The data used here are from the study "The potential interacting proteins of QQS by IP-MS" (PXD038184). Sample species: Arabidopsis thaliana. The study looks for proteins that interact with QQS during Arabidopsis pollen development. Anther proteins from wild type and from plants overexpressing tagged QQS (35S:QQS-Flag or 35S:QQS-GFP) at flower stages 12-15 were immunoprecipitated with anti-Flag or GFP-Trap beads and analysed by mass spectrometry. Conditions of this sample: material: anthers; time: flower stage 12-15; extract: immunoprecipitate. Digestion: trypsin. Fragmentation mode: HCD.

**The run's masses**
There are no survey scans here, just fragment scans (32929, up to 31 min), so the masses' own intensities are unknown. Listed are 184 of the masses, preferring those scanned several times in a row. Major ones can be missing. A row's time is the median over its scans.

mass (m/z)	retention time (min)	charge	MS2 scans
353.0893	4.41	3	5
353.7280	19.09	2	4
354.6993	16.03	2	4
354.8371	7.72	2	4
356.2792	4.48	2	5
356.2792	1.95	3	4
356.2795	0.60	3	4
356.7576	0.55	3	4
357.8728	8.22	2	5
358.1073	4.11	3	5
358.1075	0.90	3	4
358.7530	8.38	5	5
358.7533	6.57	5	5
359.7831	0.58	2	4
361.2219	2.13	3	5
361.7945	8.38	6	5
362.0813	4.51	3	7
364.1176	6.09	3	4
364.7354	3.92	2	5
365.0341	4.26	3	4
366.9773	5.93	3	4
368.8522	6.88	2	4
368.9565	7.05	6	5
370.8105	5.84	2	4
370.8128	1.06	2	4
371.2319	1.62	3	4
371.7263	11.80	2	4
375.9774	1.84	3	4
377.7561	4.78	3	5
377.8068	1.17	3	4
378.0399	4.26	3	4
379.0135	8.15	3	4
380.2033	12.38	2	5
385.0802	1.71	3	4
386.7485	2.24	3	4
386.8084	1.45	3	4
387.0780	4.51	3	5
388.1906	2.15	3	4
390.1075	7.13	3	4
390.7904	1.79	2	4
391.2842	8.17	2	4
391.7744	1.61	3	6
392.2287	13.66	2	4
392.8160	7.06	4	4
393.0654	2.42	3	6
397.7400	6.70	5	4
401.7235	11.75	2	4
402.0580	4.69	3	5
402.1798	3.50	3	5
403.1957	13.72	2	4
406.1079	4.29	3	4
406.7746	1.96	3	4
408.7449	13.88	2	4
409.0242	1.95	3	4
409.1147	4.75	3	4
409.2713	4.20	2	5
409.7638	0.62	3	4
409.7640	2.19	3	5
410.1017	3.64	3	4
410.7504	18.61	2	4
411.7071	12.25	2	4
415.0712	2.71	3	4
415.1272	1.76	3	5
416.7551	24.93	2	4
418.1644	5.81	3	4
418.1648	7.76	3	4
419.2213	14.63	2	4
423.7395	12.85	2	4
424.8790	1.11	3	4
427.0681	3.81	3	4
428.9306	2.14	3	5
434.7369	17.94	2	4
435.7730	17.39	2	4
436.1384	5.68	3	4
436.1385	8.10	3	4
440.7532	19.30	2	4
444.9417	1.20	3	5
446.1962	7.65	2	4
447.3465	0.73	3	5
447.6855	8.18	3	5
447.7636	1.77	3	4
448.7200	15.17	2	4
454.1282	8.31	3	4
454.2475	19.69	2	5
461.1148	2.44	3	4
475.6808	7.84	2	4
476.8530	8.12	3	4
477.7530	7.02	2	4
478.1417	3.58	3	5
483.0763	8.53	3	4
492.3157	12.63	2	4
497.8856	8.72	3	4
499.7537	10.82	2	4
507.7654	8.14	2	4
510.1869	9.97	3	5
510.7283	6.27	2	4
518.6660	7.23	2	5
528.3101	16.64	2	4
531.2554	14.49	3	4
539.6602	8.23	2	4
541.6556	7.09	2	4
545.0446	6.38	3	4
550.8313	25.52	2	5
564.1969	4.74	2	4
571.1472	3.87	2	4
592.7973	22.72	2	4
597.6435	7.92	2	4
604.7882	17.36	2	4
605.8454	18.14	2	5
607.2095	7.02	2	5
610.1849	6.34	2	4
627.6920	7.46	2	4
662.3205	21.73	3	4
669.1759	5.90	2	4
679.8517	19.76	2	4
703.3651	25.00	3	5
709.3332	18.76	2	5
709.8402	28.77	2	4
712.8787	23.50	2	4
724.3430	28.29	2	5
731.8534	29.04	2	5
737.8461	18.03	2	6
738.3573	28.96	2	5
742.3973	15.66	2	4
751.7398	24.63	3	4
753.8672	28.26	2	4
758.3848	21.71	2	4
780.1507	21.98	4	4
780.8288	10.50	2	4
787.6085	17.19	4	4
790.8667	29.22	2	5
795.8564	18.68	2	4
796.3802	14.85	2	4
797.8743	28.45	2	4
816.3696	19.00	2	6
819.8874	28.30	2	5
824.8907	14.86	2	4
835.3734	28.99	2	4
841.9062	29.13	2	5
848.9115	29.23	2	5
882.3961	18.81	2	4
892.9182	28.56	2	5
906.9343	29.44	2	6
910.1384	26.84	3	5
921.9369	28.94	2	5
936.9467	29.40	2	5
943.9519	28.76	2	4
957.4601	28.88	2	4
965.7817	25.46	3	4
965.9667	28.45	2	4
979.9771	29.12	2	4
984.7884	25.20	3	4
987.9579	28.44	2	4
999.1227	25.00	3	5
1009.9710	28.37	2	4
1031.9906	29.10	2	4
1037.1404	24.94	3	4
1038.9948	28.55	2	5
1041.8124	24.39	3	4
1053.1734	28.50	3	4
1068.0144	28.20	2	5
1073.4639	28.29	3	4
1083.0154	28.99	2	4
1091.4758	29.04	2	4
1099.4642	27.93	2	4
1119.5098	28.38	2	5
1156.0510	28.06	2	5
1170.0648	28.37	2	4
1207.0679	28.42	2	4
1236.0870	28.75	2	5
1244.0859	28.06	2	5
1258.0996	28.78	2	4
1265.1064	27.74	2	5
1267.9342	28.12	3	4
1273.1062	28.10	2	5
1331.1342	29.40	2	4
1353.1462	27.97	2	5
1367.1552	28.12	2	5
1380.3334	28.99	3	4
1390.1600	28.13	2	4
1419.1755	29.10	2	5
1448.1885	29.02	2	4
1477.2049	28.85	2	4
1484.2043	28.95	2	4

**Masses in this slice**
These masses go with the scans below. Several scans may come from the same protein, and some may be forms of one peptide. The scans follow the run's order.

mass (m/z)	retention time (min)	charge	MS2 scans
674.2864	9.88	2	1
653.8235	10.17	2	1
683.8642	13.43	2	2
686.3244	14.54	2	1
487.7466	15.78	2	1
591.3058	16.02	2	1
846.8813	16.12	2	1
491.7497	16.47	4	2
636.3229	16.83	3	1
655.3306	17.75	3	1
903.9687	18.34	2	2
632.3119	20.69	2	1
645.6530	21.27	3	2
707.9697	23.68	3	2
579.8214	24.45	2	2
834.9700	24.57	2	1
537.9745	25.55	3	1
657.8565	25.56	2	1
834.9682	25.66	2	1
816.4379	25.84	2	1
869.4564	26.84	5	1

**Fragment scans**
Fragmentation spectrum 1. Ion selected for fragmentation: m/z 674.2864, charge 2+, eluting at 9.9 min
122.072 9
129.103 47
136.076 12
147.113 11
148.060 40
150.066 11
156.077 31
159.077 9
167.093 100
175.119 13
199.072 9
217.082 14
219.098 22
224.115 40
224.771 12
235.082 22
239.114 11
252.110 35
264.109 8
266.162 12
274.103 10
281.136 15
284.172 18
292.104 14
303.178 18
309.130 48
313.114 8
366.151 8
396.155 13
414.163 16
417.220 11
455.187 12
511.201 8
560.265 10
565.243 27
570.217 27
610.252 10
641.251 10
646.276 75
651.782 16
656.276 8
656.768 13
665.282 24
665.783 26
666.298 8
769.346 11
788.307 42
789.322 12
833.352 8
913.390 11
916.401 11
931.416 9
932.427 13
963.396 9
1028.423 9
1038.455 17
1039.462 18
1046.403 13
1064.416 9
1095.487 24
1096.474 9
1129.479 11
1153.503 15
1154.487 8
Top candidate: TN[Deamidated]GSAKPGAGGDDAE
Confidence in the match: 85%
Other contenders: another sequence or form (prob. 15%)
From: phosphoenolpyruvate carboxylase (AT9943_LOCUS9249, A0A7G2EJX0)
Interpreted peaks:
m/z 788.307: y9+
m/z 148.060: y1+
m/z 565.243: b13++
m/z 665.783: precursor-H2O++ isotope
m/z 665.282: precursor-H2O++
m/z 219.098: y2+
m/z 414.163: b5-H2O+
m/z 217.082: b2+
m/z 455.187: internal PGAGGD
m/z 916.401: y10+
m/z 1129.479: b13+
m/z 274.103: b3+
m/z 560.265: b6+
m/z 199.072: b2-H2O+

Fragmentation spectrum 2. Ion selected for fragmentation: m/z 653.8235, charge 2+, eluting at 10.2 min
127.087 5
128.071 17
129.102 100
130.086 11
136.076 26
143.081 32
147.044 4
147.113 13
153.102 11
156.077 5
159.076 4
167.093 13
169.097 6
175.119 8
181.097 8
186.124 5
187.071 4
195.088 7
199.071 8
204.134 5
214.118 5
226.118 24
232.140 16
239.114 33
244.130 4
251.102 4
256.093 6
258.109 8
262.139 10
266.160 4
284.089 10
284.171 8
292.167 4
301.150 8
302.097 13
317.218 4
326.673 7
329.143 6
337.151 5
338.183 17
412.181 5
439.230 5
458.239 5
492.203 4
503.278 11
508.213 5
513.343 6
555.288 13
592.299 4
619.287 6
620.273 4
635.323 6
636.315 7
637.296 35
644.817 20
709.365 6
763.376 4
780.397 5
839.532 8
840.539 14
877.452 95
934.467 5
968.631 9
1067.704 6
Top candidate: [Carbamidomethyl]-EDKPQPPPEGR
Confidence in the match: 45%
Other contenders: E[Carbamidomethyl]DKPQPPPEGR (prob. 30%); ED[Carbamidomethyl]KPQPPPEGR (prob. 15%)
Positional isomers that this scan does not fully resolve.
From: L-ascorbate peroxidase 1, cytosolic (APX1, Q05431)
Interpreted peaks (best match):
m/z 877.452: y8+
m/z 637.296: b5-H2O+
m/z 644.817: precursor-H2O++
m/z 232.140: y2+
m/z 302.097: b2+
m/z 555.288: y5+
m/z 503.278: y9++
m/z 284.089: b2-H2O+
m/z 175.119: y1+
m/z 326.673: y6++
m/z 412.181: b3-H2O+
m/z 458.239: y4+
m/z 780.397: y7+
m/z 439.230: y8++
m/z 763.376: y7-NH3+
m/z 292.167: internal PPP
m/z 187.071: b1+
m/z 159.076: a1+

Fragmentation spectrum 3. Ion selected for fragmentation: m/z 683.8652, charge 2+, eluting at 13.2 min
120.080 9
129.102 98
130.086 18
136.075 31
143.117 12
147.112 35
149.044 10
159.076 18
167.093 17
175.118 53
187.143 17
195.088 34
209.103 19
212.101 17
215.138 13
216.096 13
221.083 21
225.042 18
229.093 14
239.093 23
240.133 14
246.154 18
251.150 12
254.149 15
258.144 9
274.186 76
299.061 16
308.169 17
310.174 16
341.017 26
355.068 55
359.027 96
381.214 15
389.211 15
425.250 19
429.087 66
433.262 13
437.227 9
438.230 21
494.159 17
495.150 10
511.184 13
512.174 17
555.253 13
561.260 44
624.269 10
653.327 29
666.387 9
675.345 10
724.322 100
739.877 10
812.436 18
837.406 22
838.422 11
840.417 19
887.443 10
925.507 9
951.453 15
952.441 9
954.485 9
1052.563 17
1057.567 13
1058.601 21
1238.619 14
Top candidate: KEAAE[Carbamidomethyl]STLVAYK
Confidence in the match: 30%
Other contenders: KE[Carbamidomethyl]AAESTLVAYK (prob. 5%); another sequence or form (prob. 65%)
Positional isomers that this scan does not fully resolve.
From: 14-3-3-like protein GF14 psi (GRF3, P42644) (or a close relative), if the peptide is right
Interpreted peaks (best match):
m/z 129.102: y1-H2O+
m/z 147.112: y1+
m/z 136.075: Y immonium
m/z 130.086: y1-NH3+
m/z 310.174: y2+
m/z 381.214: y3+
m/z 1238.619: y11+
m/z 240.133: b2-H2O+
m/z 675.345: precursor-NH3++
m/z 887.443: b8+
m/z 258.144: b2+

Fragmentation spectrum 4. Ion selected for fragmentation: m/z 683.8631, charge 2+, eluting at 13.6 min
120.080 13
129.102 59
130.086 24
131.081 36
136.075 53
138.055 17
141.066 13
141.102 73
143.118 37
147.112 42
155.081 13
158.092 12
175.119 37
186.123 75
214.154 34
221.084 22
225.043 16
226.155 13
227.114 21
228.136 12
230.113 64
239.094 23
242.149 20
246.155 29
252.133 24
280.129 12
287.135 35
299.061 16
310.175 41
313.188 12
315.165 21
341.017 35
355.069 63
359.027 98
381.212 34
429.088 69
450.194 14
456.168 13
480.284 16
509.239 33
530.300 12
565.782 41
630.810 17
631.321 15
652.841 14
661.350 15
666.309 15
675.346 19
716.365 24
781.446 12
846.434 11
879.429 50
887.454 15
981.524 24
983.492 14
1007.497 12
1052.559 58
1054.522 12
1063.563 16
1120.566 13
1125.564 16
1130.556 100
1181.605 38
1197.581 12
Top candidate: [Carbamidomethyl]-KEAAESTLVAYK
Confidence in the match: 65%
Other contenders: K[Carbamidomethyl]EAAESTLVAYK (prob. 20%)
Positional isomers that this scan does not fully resolve.
From: 14-3-3-like protein GF14 psi (GRF3, P42644) (or a close relative)
Interpreted peaks (best match):
m/z 186.123: b1+
m/z 129.102: y1-H2O+
m/z 1052.559: y10+
m/z 136.075: Y immonium
m/z 147.112: y1+
m/z 310.175: y2+
m/z 1181.605: y11+
m/z 381.212: y3+
m/z 130.086: y1-NH3+
m/z 981.524: y9+
m/z 315.165: b2+
m/z 675.346: precursor-NH3++
m/z 480.284: y4+
m/z 887.454: b8+
m/z 781.446: y7+

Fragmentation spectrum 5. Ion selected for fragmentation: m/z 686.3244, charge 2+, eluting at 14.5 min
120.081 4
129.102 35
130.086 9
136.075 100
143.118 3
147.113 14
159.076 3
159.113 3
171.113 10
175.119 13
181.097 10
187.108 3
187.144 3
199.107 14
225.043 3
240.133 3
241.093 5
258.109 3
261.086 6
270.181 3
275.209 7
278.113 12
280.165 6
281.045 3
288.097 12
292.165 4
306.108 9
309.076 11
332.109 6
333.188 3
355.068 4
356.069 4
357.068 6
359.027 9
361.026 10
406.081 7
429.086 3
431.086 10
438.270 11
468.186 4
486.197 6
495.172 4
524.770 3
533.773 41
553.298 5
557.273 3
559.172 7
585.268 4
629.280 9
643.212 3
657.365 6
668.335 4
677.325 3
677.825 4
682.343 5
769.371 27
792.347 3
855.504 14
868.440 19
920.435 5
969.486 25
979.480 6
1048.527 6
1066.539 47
Top candidate: [Formyl]-NYPTVSEDYKK
Confidence in the match: 80%
Other contenders: another sequence or form (prob. 20%)
From: L-ascorbate peroxidase 1, cytosolic (APX1, Q05431), if the peptide is right
Interpreted peaks:
m/z 136.075: Y immonium
m/z 1066.539: y9+
m/z 533.773: y9++
m/z 129.102: y1-H2O+
m/z 769.371: y6+
m/z 969.486: y8+
m/z 868.440: y7+
m/z 147.113: y1+
m/z 199.107: internal PT
m/z 288.097: b2-H2O+
m/z 278.113: a2+
m/z 438.270: y3+
m/z 181.097: internal PT-H2O
m/z 171.113: internal PT-CO
m/z 629.280: internal PTVSED
m/z 306.108: b2+
m/z 130.086: y1-NH3+
m/z 275.209: y2+
m/z 486.197: b4-H2O+
m/z 1048.527: y9-H2O+
m/z 332.109: internal SED
m/z 553.298: y4+
m/z 682.343: y5+
m/z 292.165: internal YK
m/z 677.825: precursor-H2O++ isotope
m/z 585.268: b5-H2O+
m/z 495.172: internal SEDY
m/z 677.325: precursor-H2O++
m/z 524.770: y9-H2O++
m/z 159.113: internal VS-CO
m/z 187.108: internal VS

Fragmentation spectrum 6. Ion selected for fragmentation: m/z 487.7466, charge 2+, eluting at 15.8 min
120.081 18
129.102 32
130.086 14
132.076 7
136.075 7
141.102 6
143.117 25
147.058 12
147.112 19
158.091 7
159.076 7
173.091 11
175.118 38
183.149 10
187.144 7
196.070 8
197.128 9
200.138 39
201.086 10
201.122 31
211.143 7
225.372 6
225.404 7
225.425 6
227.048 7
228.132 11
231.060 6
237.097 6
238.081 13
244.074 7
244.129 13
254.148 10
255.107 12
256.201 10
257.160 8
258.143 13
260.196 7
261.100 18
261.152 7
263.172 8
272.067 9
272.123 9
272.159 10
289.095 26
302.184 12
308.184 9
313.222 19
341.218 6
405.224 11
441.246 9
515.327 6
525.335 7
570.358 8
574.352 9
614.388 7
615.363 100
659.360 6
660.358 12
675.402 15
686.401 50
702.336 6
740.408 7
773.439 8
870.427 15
Top candidate: NC[Propionamide]APIMVR
Confidence in the match: 50%
Other contenders: another sequence or form (prob. 50%)
From: L-ascorbate peroxidase 1, cytosolic (APX1, Q05431), if the peptide is right
Interpreted peaks:
m/z 615.363: y5+
m/z 686.401: y6+
m/z 175.118: y1+
m/z 289.095: b2+
m/z 261.100: a2+
m/z 405.224: y3+
m/z 272.067: b2-NH3+
m/z 308.184: y5++
m/z 257.160: y2-NH3+
m/z 158.091: y1-NH3+

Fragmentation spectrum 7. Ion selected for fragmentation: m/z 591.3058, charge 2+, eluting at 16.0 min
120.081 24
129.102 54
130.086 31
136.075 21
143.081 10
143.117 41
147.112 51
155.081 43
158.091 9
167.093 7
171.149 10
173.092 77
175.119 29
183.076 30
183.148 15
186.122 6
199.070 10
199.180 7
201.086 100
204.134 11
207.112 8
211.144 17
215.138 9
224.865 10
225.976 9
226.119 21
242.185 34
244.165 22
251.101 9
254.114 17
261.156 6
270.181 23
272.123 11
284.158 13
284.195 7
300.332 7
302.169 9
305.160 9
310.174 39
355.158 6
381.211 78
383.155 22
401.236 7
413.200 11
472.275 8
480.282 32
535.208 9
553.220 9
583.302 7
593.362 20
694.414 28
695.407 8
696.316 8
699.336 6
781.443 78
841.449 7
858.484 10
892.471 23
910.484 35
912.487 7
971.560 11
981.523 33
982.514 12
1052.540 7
Top candidate: EAAESTLVAYK
Confidence in the match: 99%
From: 14-3-3-like protein GF14 psi (GRF3, P42644) (or a close relative)
Interpreted peaks:
m/z 201.086: b2+
m/z 381.211: y3+
m/z 781.443: y7+
m/z 173.092: a2+
m/z 129.102: y1-H2O+
m/z 147.112: y1+
m/z 310.174: y2+
m/z 910.484: y8+
m/z 981.523: y9+
m/z 480.282: y4+
m/z 130.086: y1-NH3+
m/z 183.076: b2-H2O+
m/z 694.414: y6+
m/z 892.471: y8-H2O+
m/z 383.155: b4-H2O+
m/z 136.075: Y immonium
m/z 593.362: y5+
m/z 254.114: b3-H2O+
m/z 284.158: internal STL-H2O
m/z 272.123: b3+
m/z 143.081: internal AA
m/z 302.169: internal STL
m/z 215.138: internal TL
m/z 401.236: internal STLV
m/z 284.195: internal LVA

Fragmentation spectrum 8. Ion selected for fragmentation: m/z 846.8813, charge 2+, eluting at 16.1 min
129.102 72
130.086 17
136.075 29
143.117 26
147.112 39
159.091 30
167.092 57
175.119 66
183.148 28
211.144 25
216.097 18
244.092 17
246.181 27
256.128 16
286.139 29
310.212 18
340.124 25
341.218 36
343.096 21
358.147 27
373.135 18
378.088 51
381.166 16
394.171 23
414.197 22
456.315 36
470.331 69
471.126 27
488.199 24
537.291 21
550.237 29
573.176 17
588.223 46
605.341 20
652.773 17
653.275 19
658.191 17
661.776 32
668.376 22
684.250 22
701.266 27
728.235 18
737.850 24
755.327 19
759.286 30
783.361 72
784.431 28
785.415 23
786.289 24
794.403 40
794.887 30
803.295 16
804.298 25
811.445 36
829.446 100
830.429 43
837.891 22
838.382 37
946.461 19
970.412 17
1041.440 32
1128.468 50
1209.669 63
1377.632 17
Top candidate: LAWH[Carbamidomethyl]SAGTFDC[Carbamidomethyl]QSR
Confidence in the match: 40%
Other contenders: another sequence or form (prob. 60%)
From: L-ascorbate peroxidase 1, cytosolic (APX1, Q05431), if the peptide is right
Interpreted peaks:
m/z 175.119: y1+
m/z 1128.468: y10+
m/z 661.776: y11++
m/z 1041.440: y9+
m/z 159.091: W immonium
m/z 550.237: y4+
m/z 653.275: y11-H2O++ isotope
m/z 652.773: y11-H2O++

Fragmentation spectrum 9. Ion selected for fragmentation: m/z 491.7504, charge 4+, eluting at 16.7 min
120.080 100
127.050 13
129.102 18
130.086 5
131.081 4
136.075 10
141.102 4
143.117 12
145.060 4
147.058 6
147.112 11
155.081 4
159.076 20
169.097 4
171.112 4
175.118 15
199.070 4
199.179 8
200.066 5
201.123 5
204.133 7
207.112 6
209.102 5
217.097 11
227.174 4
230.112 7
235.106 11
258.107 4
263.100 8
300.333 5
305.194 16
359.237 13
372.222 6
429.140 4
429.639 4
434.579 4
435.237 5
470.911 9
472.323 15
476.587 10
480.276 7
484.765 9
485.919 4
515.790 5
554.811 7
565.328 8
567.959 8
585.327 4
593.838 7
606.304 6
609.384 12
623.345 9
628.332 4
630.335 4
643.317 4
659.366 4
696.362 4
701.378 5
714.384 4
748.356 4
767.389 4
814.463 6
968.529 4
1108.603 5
Top candidate: FDAE[Carbamidomethyl]QAHGANSGIHIALR
Confidence in the match: 20%
Other contenders: FDAEQAH[Carbamidomethyl]GANSGIHIALR (prob. 10%); [Carbamidomethyl]-FDAEQAHGANSGIHIALR (prob. 5%); another sequence or form (prob. 65%)
Positional isomers that this scan does not fully resolve.
From: L-ascorbate peroxidase 1, cytosolic (APX1, Q05431), if the peptide is right
Interpreted peaks (best match):
m/z 120.080: F immonium
m/z 305.194: y5++
m/z 472.323: y4+
m/z 175.118: y1+
m/z 359.237: y3+
m/z 127.050: internal SG-H2O
m/z 143.117: internal GI-CO
m/z 609.384: y5+
m/z 235.106: a2+
m/z 623.345: y12++
m/z 263.100: b2+
m/z 567.959: y16+++
m/z 230.112: internal AE[Carbamidomethyl]-CO
m/z 554.811: y11++
m/z 606.304: y17+++
m/z 1108.603: y11+
m/z 209.102: internal AH
m/z 258.107: internal AE[Carbamidomethyl]
m/z 171.112: internal GI
m/z 714.384: y14-NH3++
m/z 145.060: internal SG

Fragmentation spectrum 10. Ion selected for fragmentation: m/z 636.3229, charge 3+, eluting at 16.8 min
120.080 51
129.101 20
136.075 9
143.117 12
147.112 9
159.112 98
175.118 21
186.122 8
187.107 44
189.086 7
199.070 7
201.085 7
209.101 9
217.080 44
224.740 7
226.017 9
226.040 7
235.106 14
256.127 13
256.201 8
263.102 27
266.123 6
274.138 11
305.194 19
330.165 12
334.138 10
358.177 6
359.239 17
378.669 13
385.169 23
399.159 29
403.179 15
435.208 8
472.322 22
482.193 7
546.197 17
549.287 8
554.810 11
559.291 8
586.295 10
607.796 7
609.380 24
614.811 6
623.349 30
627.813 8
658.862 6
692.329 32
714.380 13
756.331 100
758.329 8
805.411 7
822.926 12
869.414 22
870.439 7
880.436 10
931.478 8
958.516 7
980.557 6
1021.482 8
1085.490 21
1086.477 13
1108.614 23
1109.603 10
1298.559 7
Top candidate: FDAEQAHGANSGIHIALR
Confidence in the match: 99%
From: L-ascorbate peroxidase 1, cytosolic (APX1, Q05431)
Interpreted peaks:
m/z 120.080: F immonium
m/z 263.102: b2+
m/z 609.380: y5+
m/z 1108.614: y11+
m/z 472.322: y4+
m/z 175.118: y1+
m/z 305.194: y5++
m/z 359.239: y3+
m/z 235.106: a2+
m/z 714.380: y14-NH3++
m/z 822.926: y16++
m/z 554.810: y11++
m/z 334.138: b3+
m/z 880.436: y17++
m/z 1298.559: b13+
m/z 658.862: y13++
m/z 266.123: internal AHG
m/z 980.557: y9+

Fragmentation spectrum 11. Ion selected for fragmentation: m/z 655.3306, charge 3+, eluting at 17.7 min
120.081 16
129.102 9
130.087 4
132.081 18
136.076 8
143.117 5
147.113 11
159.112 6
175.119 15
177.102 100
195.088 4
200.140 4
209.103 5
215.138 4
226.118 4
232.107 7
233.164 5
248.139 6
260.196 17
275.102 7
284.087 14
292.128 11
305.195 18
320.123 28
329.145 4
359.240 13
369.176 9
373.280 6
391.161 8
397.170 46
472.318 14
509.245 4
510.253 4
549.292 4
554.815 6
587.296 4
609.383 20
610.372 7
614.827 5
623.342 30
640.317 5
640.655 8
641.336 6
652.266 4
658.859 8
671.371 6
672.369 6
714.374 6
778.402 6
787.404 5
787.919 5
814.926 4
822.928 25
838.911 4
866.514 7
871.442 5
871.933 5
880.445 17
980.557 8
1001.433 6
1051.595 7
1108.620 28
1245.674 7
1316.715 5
Relative to scan 10, this peptide measures about 57.02 Da heavier. Recurring here: scan 10's y5+, y5++, y9+, y11+, y11++, y13++, y16++ and y17++. Shifted by that mass: scan 10's b2+ to 320.123, b3+ to 391.161.
Top candidate: [Carbamidomethyl]-FDAEQAHGANSGIHIALR
Confidence in the match: 80%
Other contenders: FD[Carbamidomethyl]AEQAHGANSGIHIALR (prob. 5%); another sequence or form (prob. 15%)
Positional isomers that this scan does not fully resolve.
From: L-ascorbate peroxidase 1, cytosolic (APX1, Q05431)
Interpreted peaks (best match):
m/z 177.102: a1+
m/z 623.342: y12++
m/z 1108.620: y11+
m/z 320.123: b2+
m/z 822.928: y16++
m/z 609.383: y5+
m/z 305.195: y5++
m/z 880.445: y17++
m/z 120.081: F immonium
m/z 175.119: y1+
m/z 472.318: y4+
m/z 359.240: y3+
m/z 292.128: a2+
m/z 658.859: y13++
m/z 391.161: b3+
m/z 980.557: y9+
m/z 1245.674: y12+
m/z 1051.595: y10+
m/z 866.514: y8+
m/z 778.402: y15-H2O++
m/z 554.815: y11++
m/z 714.374: y14-NH3++
m/z 209.103: internal AH
m/z 787.404: y15++
m/z 871.933: y17-NH3++
m/z 614.827: y12-NH3++
m/z 1316.715: y13+
m/z 871.442: y17-H2O++
m/z 587.296: y17+++
m/z 195.088: internal HG
m/z 329.145: internal AEQ

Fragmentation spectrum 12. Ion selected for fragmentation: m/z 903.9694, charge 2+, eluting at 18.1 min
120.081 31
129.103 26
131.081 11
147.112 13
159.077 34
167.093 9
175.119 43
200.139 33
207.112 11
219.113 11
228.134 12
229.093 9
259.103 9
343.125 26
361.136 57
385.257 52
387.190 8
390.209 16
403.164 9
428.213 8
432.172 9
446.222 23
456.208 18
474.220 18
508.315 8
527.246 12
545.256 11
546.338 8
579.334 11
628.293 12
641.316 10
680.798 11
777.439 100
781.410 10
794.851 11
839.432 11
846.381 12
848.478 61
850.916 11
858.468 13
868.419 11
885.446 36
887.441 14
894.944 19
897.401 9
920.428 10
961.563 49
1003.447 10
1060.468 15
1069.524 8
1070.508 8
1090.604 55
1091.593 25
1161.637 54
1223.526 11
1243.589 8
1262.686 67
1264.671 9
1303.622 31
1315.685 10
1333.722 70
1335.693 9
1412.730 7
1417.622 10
Top candidate: SASDIATAELAPTH[Carbamidomethyl]PIR
Confidence in the match: 90%
From: 14-3-3-like protein GF14 psi (GRF3, P42644)
Interpreted peaks:
m/z 777.439: y6+
m/z 1333.722: y12+
m/z 1262.686: y11+
m/z 848.478: y7+
m/z 361.136: b4+
m/z 1090.604: y9+
m/z 1161.637: y10+
m/z 385.257: y3+
m/z 961.563: y8+
m/z 175.119: y1+
m/z 159.077: b2+
m/z 343.125: b4-H2O+
m/z 446.222: a5+
m/z 474.220: b5+
m/z 456.208: b5-H2O+
m/z 527.246: b6-H2O+
m/z 628.293: b7-H2O+
m/z 846.381: b9+
m/z 579.334: y4+
m/z 545.256: b6+
m/z 131.081: a2+
m/z 387.190: internal ASDI

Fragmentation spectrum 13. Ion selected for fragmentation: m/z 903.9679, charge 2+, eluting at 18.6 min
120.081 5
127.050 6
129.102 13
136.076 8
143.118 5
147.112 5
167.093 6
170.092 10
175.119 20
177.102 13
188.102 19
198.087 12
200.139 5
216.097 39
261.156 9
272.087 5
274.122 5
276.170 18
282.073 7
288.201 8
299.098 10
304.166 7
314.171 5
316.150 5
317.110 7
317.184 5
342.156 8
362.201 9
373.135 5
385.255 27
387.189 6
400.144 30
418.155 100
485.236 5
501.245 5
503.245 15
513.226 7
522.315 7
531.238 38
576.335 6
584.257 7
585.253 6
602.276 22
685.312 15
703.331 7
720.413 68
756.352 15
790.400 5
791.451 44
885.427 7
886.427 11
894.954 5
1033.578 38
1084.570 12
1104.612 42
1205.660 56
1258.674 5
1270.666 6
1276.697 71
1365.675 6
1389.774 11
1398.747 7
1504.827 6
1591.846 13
Top candidate: [Carbamidomethyl]-SASDIATAELAPTHPIR
Confidence in the match: 65%
Other contenders: another sequence or form (prob. 35%)
From: 14-3-3-like protein GF14 psi (GRF3, P42644), if the peptide is right
Interpreted peaks:
m/z 418.155: b4+
m/z 1276.697: y12+
m/z 720.413: y6+
m/z 1205.660: y11+
m/z 791.451: y7+
m/z 1104.612: y10+
m/z 216.097: b2+
m/z 531.238: b5+
m/z 1033.578: y9+
m/z 400.144: b4-H2O+
m/z 385.255: y3+
m/z 602.276: b6+
m/z 175.119: y1+
m/z 188.102: a2+
m/z 685.312: b7-H2O+
m/z 756.352: b8-H2O+
m/z 503.245: a5+
m/z 1591.846: y15+
m/z 198.087: b2-H2O+
m/z 1389.774: y13+
m/z 288.201: y2+
m/z 513.226: b5-H2O+
m/z 522.315: y4+
m/z 703.331: b7+
m/z 387.189: internal ASDI
m/z 314.171: internal AEL
m/z 316.150: internal SDI

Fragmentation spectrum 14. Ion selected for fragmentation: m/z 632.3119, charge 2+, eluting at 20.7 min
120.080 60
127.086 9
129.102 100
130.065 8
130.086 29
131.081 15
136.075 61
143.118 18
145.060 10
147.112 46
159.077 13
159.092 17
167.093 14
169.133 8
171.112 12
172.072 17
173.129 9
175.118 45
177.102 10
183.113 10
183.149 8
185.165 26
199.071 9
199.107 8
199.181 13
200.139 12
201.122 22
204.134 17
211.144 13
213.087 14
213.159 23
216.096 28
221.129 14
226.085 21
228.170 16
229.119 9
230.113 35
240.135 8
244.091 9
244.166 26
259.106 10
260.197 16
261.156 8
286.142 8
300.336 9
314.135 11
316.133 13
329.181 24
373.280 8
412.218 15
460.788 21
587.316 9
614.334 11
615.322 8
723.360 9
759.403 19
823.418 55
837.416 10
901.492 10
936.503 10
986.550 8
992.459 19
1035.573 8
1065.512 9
Top candidate: TPDLNAFADATK
Confidence in the match: 90%
From: Protease Do-like 7 (DEGP7, Q8RY22)
Interpreted peaks:
m/z 129.102: y1-H2O+
m/z 120.080: F immonium
m/z 147.112: y1+
m/z 130.086: y1-NH3+
m/z 171.112: a2+
m/z 314.135: b3+
m/z 837.416: y8+
m/z 723.360: y7+
m/z 1065.512: y10+
m/z 286.142: a3+
m/z 199.107: b2+

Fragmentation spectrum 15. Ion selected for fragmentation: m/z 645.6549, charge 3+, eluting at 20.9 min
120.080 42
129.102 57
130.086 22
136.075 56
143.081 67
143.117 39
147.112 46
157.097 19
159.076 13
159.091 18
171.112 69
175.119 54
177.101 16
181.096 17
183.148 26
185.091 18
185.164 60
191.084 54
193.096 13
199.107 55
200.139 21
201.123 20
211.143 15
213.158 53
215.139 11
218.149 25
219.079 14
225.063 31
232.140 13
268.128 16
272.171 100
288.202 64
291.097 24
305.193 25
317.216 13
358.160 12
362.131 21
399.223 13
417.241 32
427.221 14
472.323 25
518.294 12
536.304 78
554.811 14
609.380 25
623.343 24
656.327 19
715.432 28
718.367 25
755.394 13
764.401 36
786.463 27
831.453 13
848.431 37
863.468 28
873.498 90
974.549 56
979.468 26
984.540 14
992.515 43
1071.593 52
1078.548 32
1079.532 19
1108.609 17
Top candidate: [Formyl]-FDAEQAHGANSGIHIALR
Confidence in the match: 35%
Other contenders: another sequence or form (prob. 65%)
From: L-ascorbate peroxidase 1, cytosolic (APX1, Q05431), if the peptide is right
Interpreted peaks:
m/z 288.202: y2+
m/z 175.119: y1+
m/z 120.080: F immonium
m/z 472.323: y4+
m/z 305.193: y5++
m/z 609.380: y5+
m/z 623.343: y12++
m/z 291.097: b2+
m/z 362.131: b3+
m/z 1108.609: y11+
m/z 554.811: y11++

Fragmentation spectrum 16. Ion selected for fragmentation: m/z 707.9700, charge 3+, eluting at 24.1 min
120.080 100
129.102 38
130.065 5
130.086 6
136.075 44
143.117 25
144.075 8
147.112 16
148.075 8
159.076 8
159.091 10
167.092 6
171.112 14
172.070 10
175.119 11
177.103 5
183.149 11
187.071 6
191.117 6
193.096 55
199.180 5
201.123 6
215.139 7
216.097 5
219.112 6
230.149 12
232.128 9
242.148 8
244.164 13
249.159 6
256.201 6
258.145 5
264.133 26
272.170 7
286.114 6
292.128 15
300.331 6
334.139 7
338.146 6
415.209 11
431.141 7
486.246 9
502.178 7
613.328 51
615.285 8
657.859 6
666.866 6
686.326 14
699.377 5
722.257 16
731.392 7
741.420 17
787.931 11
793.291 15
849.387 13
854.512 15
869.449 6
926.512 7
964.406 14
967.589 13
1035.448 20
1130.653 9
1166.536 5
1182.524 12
Top candidate: [Carbamidomethyl]-YAADEDAFFADYAEAHMK
Confidence in the match: 75%
Other contenders: another sequence or form (prob. 25%)
From: L-ascorbate peroxidase 1, cytosolic (APX1, Q05431), if the peptide is right
Interpreted peaks:
m/z 120.080: F immonium
m/z 193.096: a1+
m/z 136.075: Y immonium
m/z 129.102: y1-H2O+
m/z 264.133: a2+
m/z 1035.448: y9+
m/z 147.112: y1+
m/z 722.257: b6+
m/z 793.291: b7+
m/z 292.128: b2+
m/z 964.406: y8+
m/z 686.326: y6+
m/z 849.387: y7+
m/z 1182.524: y10+
m/z 415.209: y3+
m/z 486.246: y4+
m/z 159.076: internal AD-CO
m/z 615.285: y5+
m/z 334.139: internal DAF
m/z 431.141: internal ADED
m/z 219.112: internal AF
m/z 338.146: internal EAH
m/z 191.117: internal AF-CO
m/z 130.086: y1-NH3+
m/z 187.071: internal AD

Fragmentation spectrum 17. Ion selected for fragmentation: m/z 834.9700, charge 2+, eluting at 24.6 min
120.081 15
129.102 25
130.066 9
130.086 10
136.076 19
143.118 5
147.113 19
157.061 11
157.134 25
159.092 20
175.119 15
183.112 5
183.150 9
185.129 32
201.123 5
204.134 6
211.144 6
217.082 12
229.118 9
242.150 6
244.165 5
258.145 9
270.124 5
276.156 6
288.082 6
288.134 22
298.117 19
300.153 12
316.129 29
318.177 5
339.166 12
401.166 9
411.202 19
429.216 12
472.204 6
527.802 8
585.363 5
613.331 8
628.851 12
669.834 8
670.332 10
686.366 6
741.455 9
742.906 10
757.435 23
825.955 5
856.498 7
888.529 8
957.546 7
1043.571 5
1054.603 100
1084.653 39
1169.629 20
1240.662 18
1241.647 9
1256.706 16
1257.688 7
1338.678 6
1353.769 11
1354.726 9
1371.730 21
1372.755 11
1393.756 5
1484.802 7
Top candidate: ALLDD[Carbamidomethyl]PVFRPLVEK
Confidence in the match: 90%
From: L-ascorbate peroxidase 1, cytosolic (APX1, Q05431)
Interpreted peaks:
m/z 1084.653: y9+
m/z 185.129: b2+
m/z 129.102: y1-H2O+
m/z 157.134: a2+
m/z 1371.730: y11+
m/z 147.113: y1+
m/z 1256.706: y10+
m/z 120.081: F immonium
m/z 628.851: y10++
m/z 742.906: y12++
m/z 130.086: y1-NH3+
m/z 258.145: y2-H2O+
m/z 741.455: y6+
m/z 401.166: internal LDD[Carbamidomethyl]
m/z 888.529: y7+
m/z 1484.802: y12+
m/z 276.156: y2+
m/z 686.366: y11++
m/z 585.363: y5+
m/z 825.955: precursor-H2O++

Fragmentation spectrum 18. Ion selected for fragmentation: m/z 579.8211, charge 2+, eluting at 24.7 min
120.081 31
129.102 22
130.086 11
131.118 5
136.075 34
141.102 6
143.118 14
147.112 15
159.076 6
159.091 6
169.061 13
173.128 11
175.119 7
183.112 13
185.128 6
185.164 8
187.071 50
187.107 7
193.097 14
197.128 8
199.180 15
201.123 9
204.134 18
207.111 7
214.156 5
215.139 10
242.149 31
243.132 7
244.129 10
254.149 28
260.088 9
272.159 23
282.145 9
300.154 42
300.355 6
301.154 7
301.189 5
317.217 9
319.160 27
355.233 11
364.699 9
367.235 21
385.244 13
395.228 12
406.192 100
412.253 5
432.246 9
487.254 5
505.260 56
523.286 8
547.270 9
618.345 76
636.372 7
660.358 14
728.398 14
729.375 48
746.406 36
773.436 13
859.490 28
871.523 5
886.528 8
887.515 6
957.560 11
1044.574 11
Top candidate: EGLLQLVSD[Carbamidomethyl]K
Confidence in the match: 75%
Other contenders: another sequence or form (prob. 25%)
From: L-ascorbate peroxidase 1, cytosolic (APX1, Q05431), if the peptide is right
Interpreted peaks:
m/z 406.192: y3+
m/z 618.345: y5+
m/z 505.260: y4+
m/z 187.071: b2+
m/z 729.375: y6-NH3+
m/z 300.154: b3+
m/z 746.406: y6+
m/z 242.149: internal LQ
m/z 859.490: y7+
m/z 319.160: y2+
m/z 272.159: a3+
m/z 129.102: y1-H2O+
m/z 147.112: y1+
m/z 728.398: y6-H2O+
m/z 169.061: b2-H2O+
m/z 395.228: b4-H2O+
m/z 355.233: internal LLQ
m/z 130.086: y1-NH3+
m/z 282.145: b3-H2O+
m/z 364.699: y6-H2O++
m/z 260.088: internal SD[Carbamidomethyl]
m/z 523.286: b5-H2O+
m/z 636.372: b6-H2O+
m/z 187.107: internal VS
m/z 301.154: y2-H2O+
m/z 159.076: a2+
m/z 487.254: y4-H2O+
m/z 214.156: internal LQ-CO
m/z 412.253: internal GLLQ

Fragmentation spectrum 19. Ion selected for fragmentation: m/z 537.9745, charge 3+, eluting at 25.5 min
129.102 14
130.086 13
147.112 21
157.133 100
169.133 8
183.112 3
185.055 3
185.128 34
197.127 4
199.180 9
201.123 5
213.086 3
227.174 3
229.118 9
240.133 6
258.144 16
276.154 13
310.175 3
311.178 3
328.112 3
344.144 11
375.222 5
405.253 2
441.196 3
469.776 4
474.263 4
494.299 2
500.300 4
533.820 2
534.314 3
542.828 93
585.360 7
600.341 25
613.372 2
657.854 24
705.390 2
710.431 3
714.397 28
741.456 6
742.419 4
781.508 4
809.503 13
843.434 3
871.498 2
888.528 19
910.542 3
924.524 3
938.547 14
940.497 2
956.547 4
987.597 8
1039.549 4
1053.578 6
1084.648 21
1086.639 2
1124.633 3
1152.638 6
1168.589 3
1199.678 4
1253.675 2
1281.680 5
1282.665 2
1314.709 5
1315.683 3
Against scan 17, this peptide measures about 57.02 Da lighter. The peaks in common include scan 17's b2+, y1+, y2+, y5+, y6+, y7+ and y9+. Moved by the same mass, divided by the ion's charge: that scan's y10+ to 1199.678, y10++ to 600.341, y11+ to 1314.709, y11++ to 657.854, y12++ to 714.397.
Top candidate: ALLDDPVFRPLVEK
Confidence in the match: 99%
From: L-ascorbate peroxidase 1, cytosolic (APX1, Q05431)
Interpreted peaks:
m/z 157.133: a2+
m/z 542.828: y9++
m/z 185.128: b2+
m/z 714.397: y12++
m/z 600.341: y10++
m/z 657.854: y11++
m/z 147.112: y1+
m/z 1084.648: y9+
m/z 888.528: y7+
m/z 258.144: y2-H2O+
m/z 129.102: y1-H2O+
m/z 276.154: y2+
m/z 130.086: y1-NH3+
m/z 344.144: internal LDD
m/z 229.118: internal LD
m/z 199.180: internal LL-CO
m/z 169.133: internal PV-CO
m/z 987.597: y8+
m/z 585.360: y5+
m/z 741.456: y6+
m/z 201.123: internal LD-CO
m/z 375.222: y3+
m/z 1314.709: y11+
m/z 500.300: internal PVFR
m/z 197.127: internal PV
m/z 1199.678: y10+
m/z 710.431: internal PVFRPL
m/z 328.112: internal DDP
m/z 227.174: internal LL
m/z 213.086: internal DP
m/z 534.314: y9-NH3++
m/z 441.196: internal LDDP
m/z 871.498: y7-NH3+
m/z 705.390: y12-H2O++
m/z 494.299: y8++
m/z 533.820: y9-H2O++

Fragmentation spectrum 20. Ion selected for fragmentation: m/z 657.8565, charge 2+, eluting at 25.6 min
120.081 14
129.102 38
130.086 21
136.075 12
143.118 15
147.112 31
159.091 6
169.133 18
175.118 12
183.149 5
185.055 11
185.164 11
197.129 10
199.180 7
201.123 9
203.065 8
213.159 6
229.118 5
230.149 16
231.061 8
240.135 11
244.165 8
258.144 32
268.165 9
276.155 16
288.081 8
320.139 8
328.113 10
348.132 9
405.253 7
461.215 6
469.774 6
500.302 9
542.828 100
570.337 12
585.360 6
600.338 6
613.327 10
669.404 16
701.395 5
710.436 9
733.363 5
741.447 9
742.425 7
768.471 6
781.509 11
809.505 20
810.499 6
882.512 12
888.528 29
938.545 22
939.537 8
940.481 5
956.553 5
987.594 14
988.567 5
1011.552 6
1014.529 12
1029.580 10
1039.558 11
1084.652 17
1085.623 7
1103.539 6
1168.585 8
Compared with scan 19, this peptide measures about 297.20 Da lighter. The peaks in common include that scan's y1+, y2+, y5+, y7+, y8+, y9+, y9++ and y10++.
Top candidate: DDPVFRPLVEK
Confidence in the match: 99%
From: L-ascorbate peroxidase 1, cytosolic (APX1, Q05431)
Interpreted peaks:
m/z 542.828: y9++
m/z 129.102: y1-H2O+
m/z 258.144: y2-H2O+
m/z 147.112: y1+
m/z 888.528: y7+
m/z 130.086: y1-NH3+
m/z 169.133: internal PV-CO
m/z 1084.652: y9+
m/z 276.155: y2+
m/z 120.081: F immonium
m/z 987.594: y8+
m/z 185.164: internal LV-CO
m/z 1039.558: b9+
m/z 328.113: b3+
m/z 197.129: internal PV
m/z 201.123: internal VE-CO
m/z 710.436: internal PVFRPL
m/z 1168.585: b10+
m/z 231.061: b2+
m/z 203.065: a2+
m/z 585.360: y5+
m/z 213.159: internal LV
m/z 600.338: y10++
m/z 229.118: internal VE
m/z 940.481: b8+

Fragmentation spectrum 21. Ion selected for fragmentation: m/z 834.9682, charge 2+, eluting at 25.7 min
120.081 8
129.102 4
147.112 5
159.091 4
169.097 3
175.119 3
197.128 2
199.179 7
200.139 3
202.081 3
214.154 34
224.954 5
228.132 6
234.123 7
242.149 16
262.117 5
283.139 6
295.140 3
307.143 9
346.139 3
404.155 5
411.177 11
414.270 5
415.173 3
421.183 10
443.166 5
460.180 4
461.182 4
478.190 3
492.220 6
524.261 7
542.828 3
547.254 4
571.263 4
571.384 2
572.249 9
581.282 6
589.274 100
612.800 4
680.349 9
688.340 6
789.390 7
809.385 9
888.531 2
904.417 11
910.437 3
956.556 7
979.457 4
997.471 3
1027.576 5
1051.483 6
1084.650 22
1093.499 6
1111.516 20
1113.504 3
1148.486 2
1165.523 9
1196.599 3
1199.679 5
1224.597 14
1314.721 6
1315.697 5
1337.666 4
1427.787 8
Top candidate: [Carbamidomethyl]-ALLDDPVFRPLVEK
Confidence in the match: 40%
Other contenders: another sequence or form (prob. 60%)
From: L-ascorbate peroxidase 1, cytosolic (APX1, Q05431), if the peptide is right
Interpreted peaks:
m/z 214.154: a2+
m/z 1084.650: y9+
m/z 242.149: b2+
m/z 1427.787: y12+
m/z 120.081: F immonium
m/z 1314.721: y11+
m/z 1199.679: y10+
m/z 147.112: y1+
m/z 129.102: y1-H2O+
m/z 542.828: y9++
m/z 888.531: y7+

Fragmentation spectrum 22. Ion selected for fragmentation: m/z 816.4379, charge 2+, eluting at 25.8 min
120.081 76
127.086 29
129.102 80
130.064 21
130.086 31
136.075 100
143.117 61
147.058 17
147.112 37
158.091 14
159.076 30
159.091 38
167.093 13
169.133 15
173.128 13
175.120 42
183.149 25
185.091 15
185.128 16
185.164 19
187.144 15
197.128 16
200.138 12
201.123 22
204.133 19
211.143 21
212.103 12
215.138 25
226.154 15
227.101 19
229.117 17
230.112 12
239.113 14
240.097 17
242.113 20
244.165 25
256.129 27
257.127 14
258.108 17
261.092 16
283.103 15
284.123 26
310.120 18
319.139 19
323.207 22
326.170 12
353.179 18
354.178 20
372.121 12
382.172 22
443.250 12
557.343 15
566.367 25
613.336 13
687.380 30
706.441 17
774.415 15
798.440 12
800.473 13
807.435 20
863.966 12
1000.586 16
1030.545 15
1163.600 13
Top candidate: QQIVEFILQNSGQK
Confidence in the match: 90%
From: hypothetical protein (AT9943_LOCUS11431, A0A7G2EML3)
Interpreted peaks:
m/z 129.102: y1-H2O+
m/z 120.081: F immonium
m/z 147.112: y1+
m/z 130.086: y1-NH3+
m/z 807.435: precursor-H2O++
m/z 353.179: b3-NH3+
m/z 240.097: b2-NH3+
m/z 774.415: y7+
m/z 257.127: b2+
m/z 239.113: b2-H2O+
m/z 1163.600: y10+

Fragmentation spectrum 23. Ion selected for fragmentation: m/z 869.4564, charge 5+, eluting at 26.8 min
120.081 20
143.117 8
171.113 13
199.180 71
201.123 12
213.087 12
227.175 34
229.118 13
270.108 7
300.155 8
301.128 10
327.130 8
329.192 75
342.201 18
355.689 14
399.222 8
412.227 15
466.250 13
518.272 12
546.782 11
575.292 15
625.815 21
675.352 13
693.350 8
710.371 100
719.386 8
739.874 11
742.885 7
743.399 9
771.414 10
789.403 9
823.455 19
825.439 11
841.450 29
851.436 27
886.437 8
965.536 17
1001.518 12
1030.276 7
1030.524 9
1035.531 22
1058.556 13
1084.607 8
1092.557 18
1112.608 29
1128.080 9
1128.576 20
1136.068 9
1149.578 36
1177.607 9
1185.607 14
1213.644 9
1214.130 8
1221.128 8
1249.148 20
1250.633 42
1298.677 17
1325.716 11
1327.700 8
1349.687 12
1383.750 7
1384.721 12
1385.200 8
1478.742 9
Top candidate: LLDPIREQFPTISFADFHQLAGVVAVEVTGGPDIPFHPGR
Confidence in the match: 90%
From: L-ascorbate peroxidase 1, cytosolic (APX1, Q05431)
Interpreted peaks:
m/z 710.371: y6+
m/z 329.192: y3+
m/z 199.180: a2+
m/z 1250.633: y12+
m/z 1149.578: y11+
m/z 227.175: b2+
m/z 1112.608: b9+
m/z 1035.531: y9+
m/z 625.815: y12++
m/z 1128.576: b19++
m/z 120.081: F immonium
m/z 1249.148: b22++
m/z 823.455: y7+
m/z 342.201: b3+
m/z 1092.557: y10+
m/z 965.536: b8+
m/z 1298.677: b23++
m/z 412.227: y7++
m/z 575.292: y11++
m/z 355.689: y6++
m/z 229.118: internal LD
m/z 171.113: internal VA
m/z 675.352: y13++
m/z 466.250: y4+
m/z 213.087: internal DP
m/z 518.272: y9++
m/z 201.123: internal IS
m/z 1349.687: y13+
m/z 739.874: y14++
m/z 546.782: y10++
m/z 771.414: internal PIREQF
m/z 1478.742: y14+
m/z 789.403: y15++
m/z 143.117: internal VA-CO
m/z 327.130: internal GGPD
m/z 693.350: y6-NH3+
m/z 399.222: internal PTIS
m/z 1084.607: a9+
m/z 300.155: internal AVE
m/z 270.108: internal GPD

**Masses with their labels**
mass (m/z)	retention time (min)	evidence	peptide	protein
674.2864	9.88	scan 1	TN[Deamidated]GSAKPGAGGDDAE	phosphoenolpyruvate carboxylase (A0A7G2EJX0)
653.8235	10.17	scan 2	[Carbamidomethyl]-EDKPQPPPEGR (site uncertain)	APX1
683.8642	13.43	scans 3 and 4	[Carbamidomethyl]-KEAAESTLVAYK (site uncertain)	GRF3 (or a close relative)
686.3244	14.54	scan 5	[Formyl]-NYPTVSEDYKK (uncertain)	APX1, if the peptide is right
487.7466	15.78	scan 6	NC[Propionamide]APIMVR (uncertain)	APX1, if the peptide is right
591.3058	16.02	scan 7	EAAESTLVAYK	GRF3 (or a close relative)
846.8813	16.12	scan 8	LAWH[Carbamidomethyl]SAGTFDC[Carbamidomethyl]QSR (only a guess)	APX1, if the peptide is right
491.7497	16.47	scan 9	FDAE[Carbamidomethyl]QAHGANSGIHIALR (only a guess)	APX1, if the peptide is right
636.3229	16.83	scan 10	FDAEQAHGANSGIHIALR	APX1
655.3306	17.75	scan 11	[Carbamidomethyl]-FDAEQAHGANSGIHIALR (site uncertain)	APX1
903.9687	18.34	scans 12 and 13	SASDIATAELAPTH[Carbamidomethyl]PIR	GRF3
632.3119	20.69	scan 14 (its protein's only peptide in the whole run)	TPDLNAFADATK	DEGP7 (rests on one peptide)
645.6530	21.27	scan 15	[Formyl]-FDAEQAHGANSGIHIALR (only a guess)	APX1, if the peptide is right
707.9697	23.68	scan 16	[Carbamidomethyl]-YAADEDAFFADYAEAHMK (uncertain)	APX1, if the peptide is right
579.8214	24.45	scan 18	EGLLQLVSD[Carbamidomethyl]K (uncertain)	APX1, if the peptide is right
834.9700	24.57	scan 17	ALLDD[Carbamidomethyl]PVFRPLVEK	APX1
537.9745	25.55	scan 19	ALLDDPVFRPLVEK	APX1
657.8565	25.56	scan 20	DDPVFRPLVEK	APX1
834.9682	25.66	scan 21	[Carbamidomethyl]-ALLDDPVFRPLVEK (only a guess)	APX1, if the peptide is right
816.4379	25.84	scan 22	QQIVEFILQNSGQK	hypothetical protein (A0A7G2EML3)
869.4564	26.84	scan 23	LLDPIREQFPTISFADFHQLAGVVAVEVTGGPDIPFHPGR	APX1

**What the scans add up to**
- Scans 2, 10, 11, 17, 19, 20 and 23: 5 peptides of L-ascorbate peroxidase 1, cytosolic (APX1, Q05431). These scans cover residues 62-130 and 210-223 of its 250 residues. Scans 5, 6, 8, 9, 15, 16, 18 and 21 may belong here too.
- Scans 4, 7 and 12: 3 peptides of 14-3-3-like protein GF14 psi (GRF3, P42644). These scans cover residues 144-172 of its 255 residues. 2 of the peptides could also come from a close relative. Scans 3 and 13 may belong here too.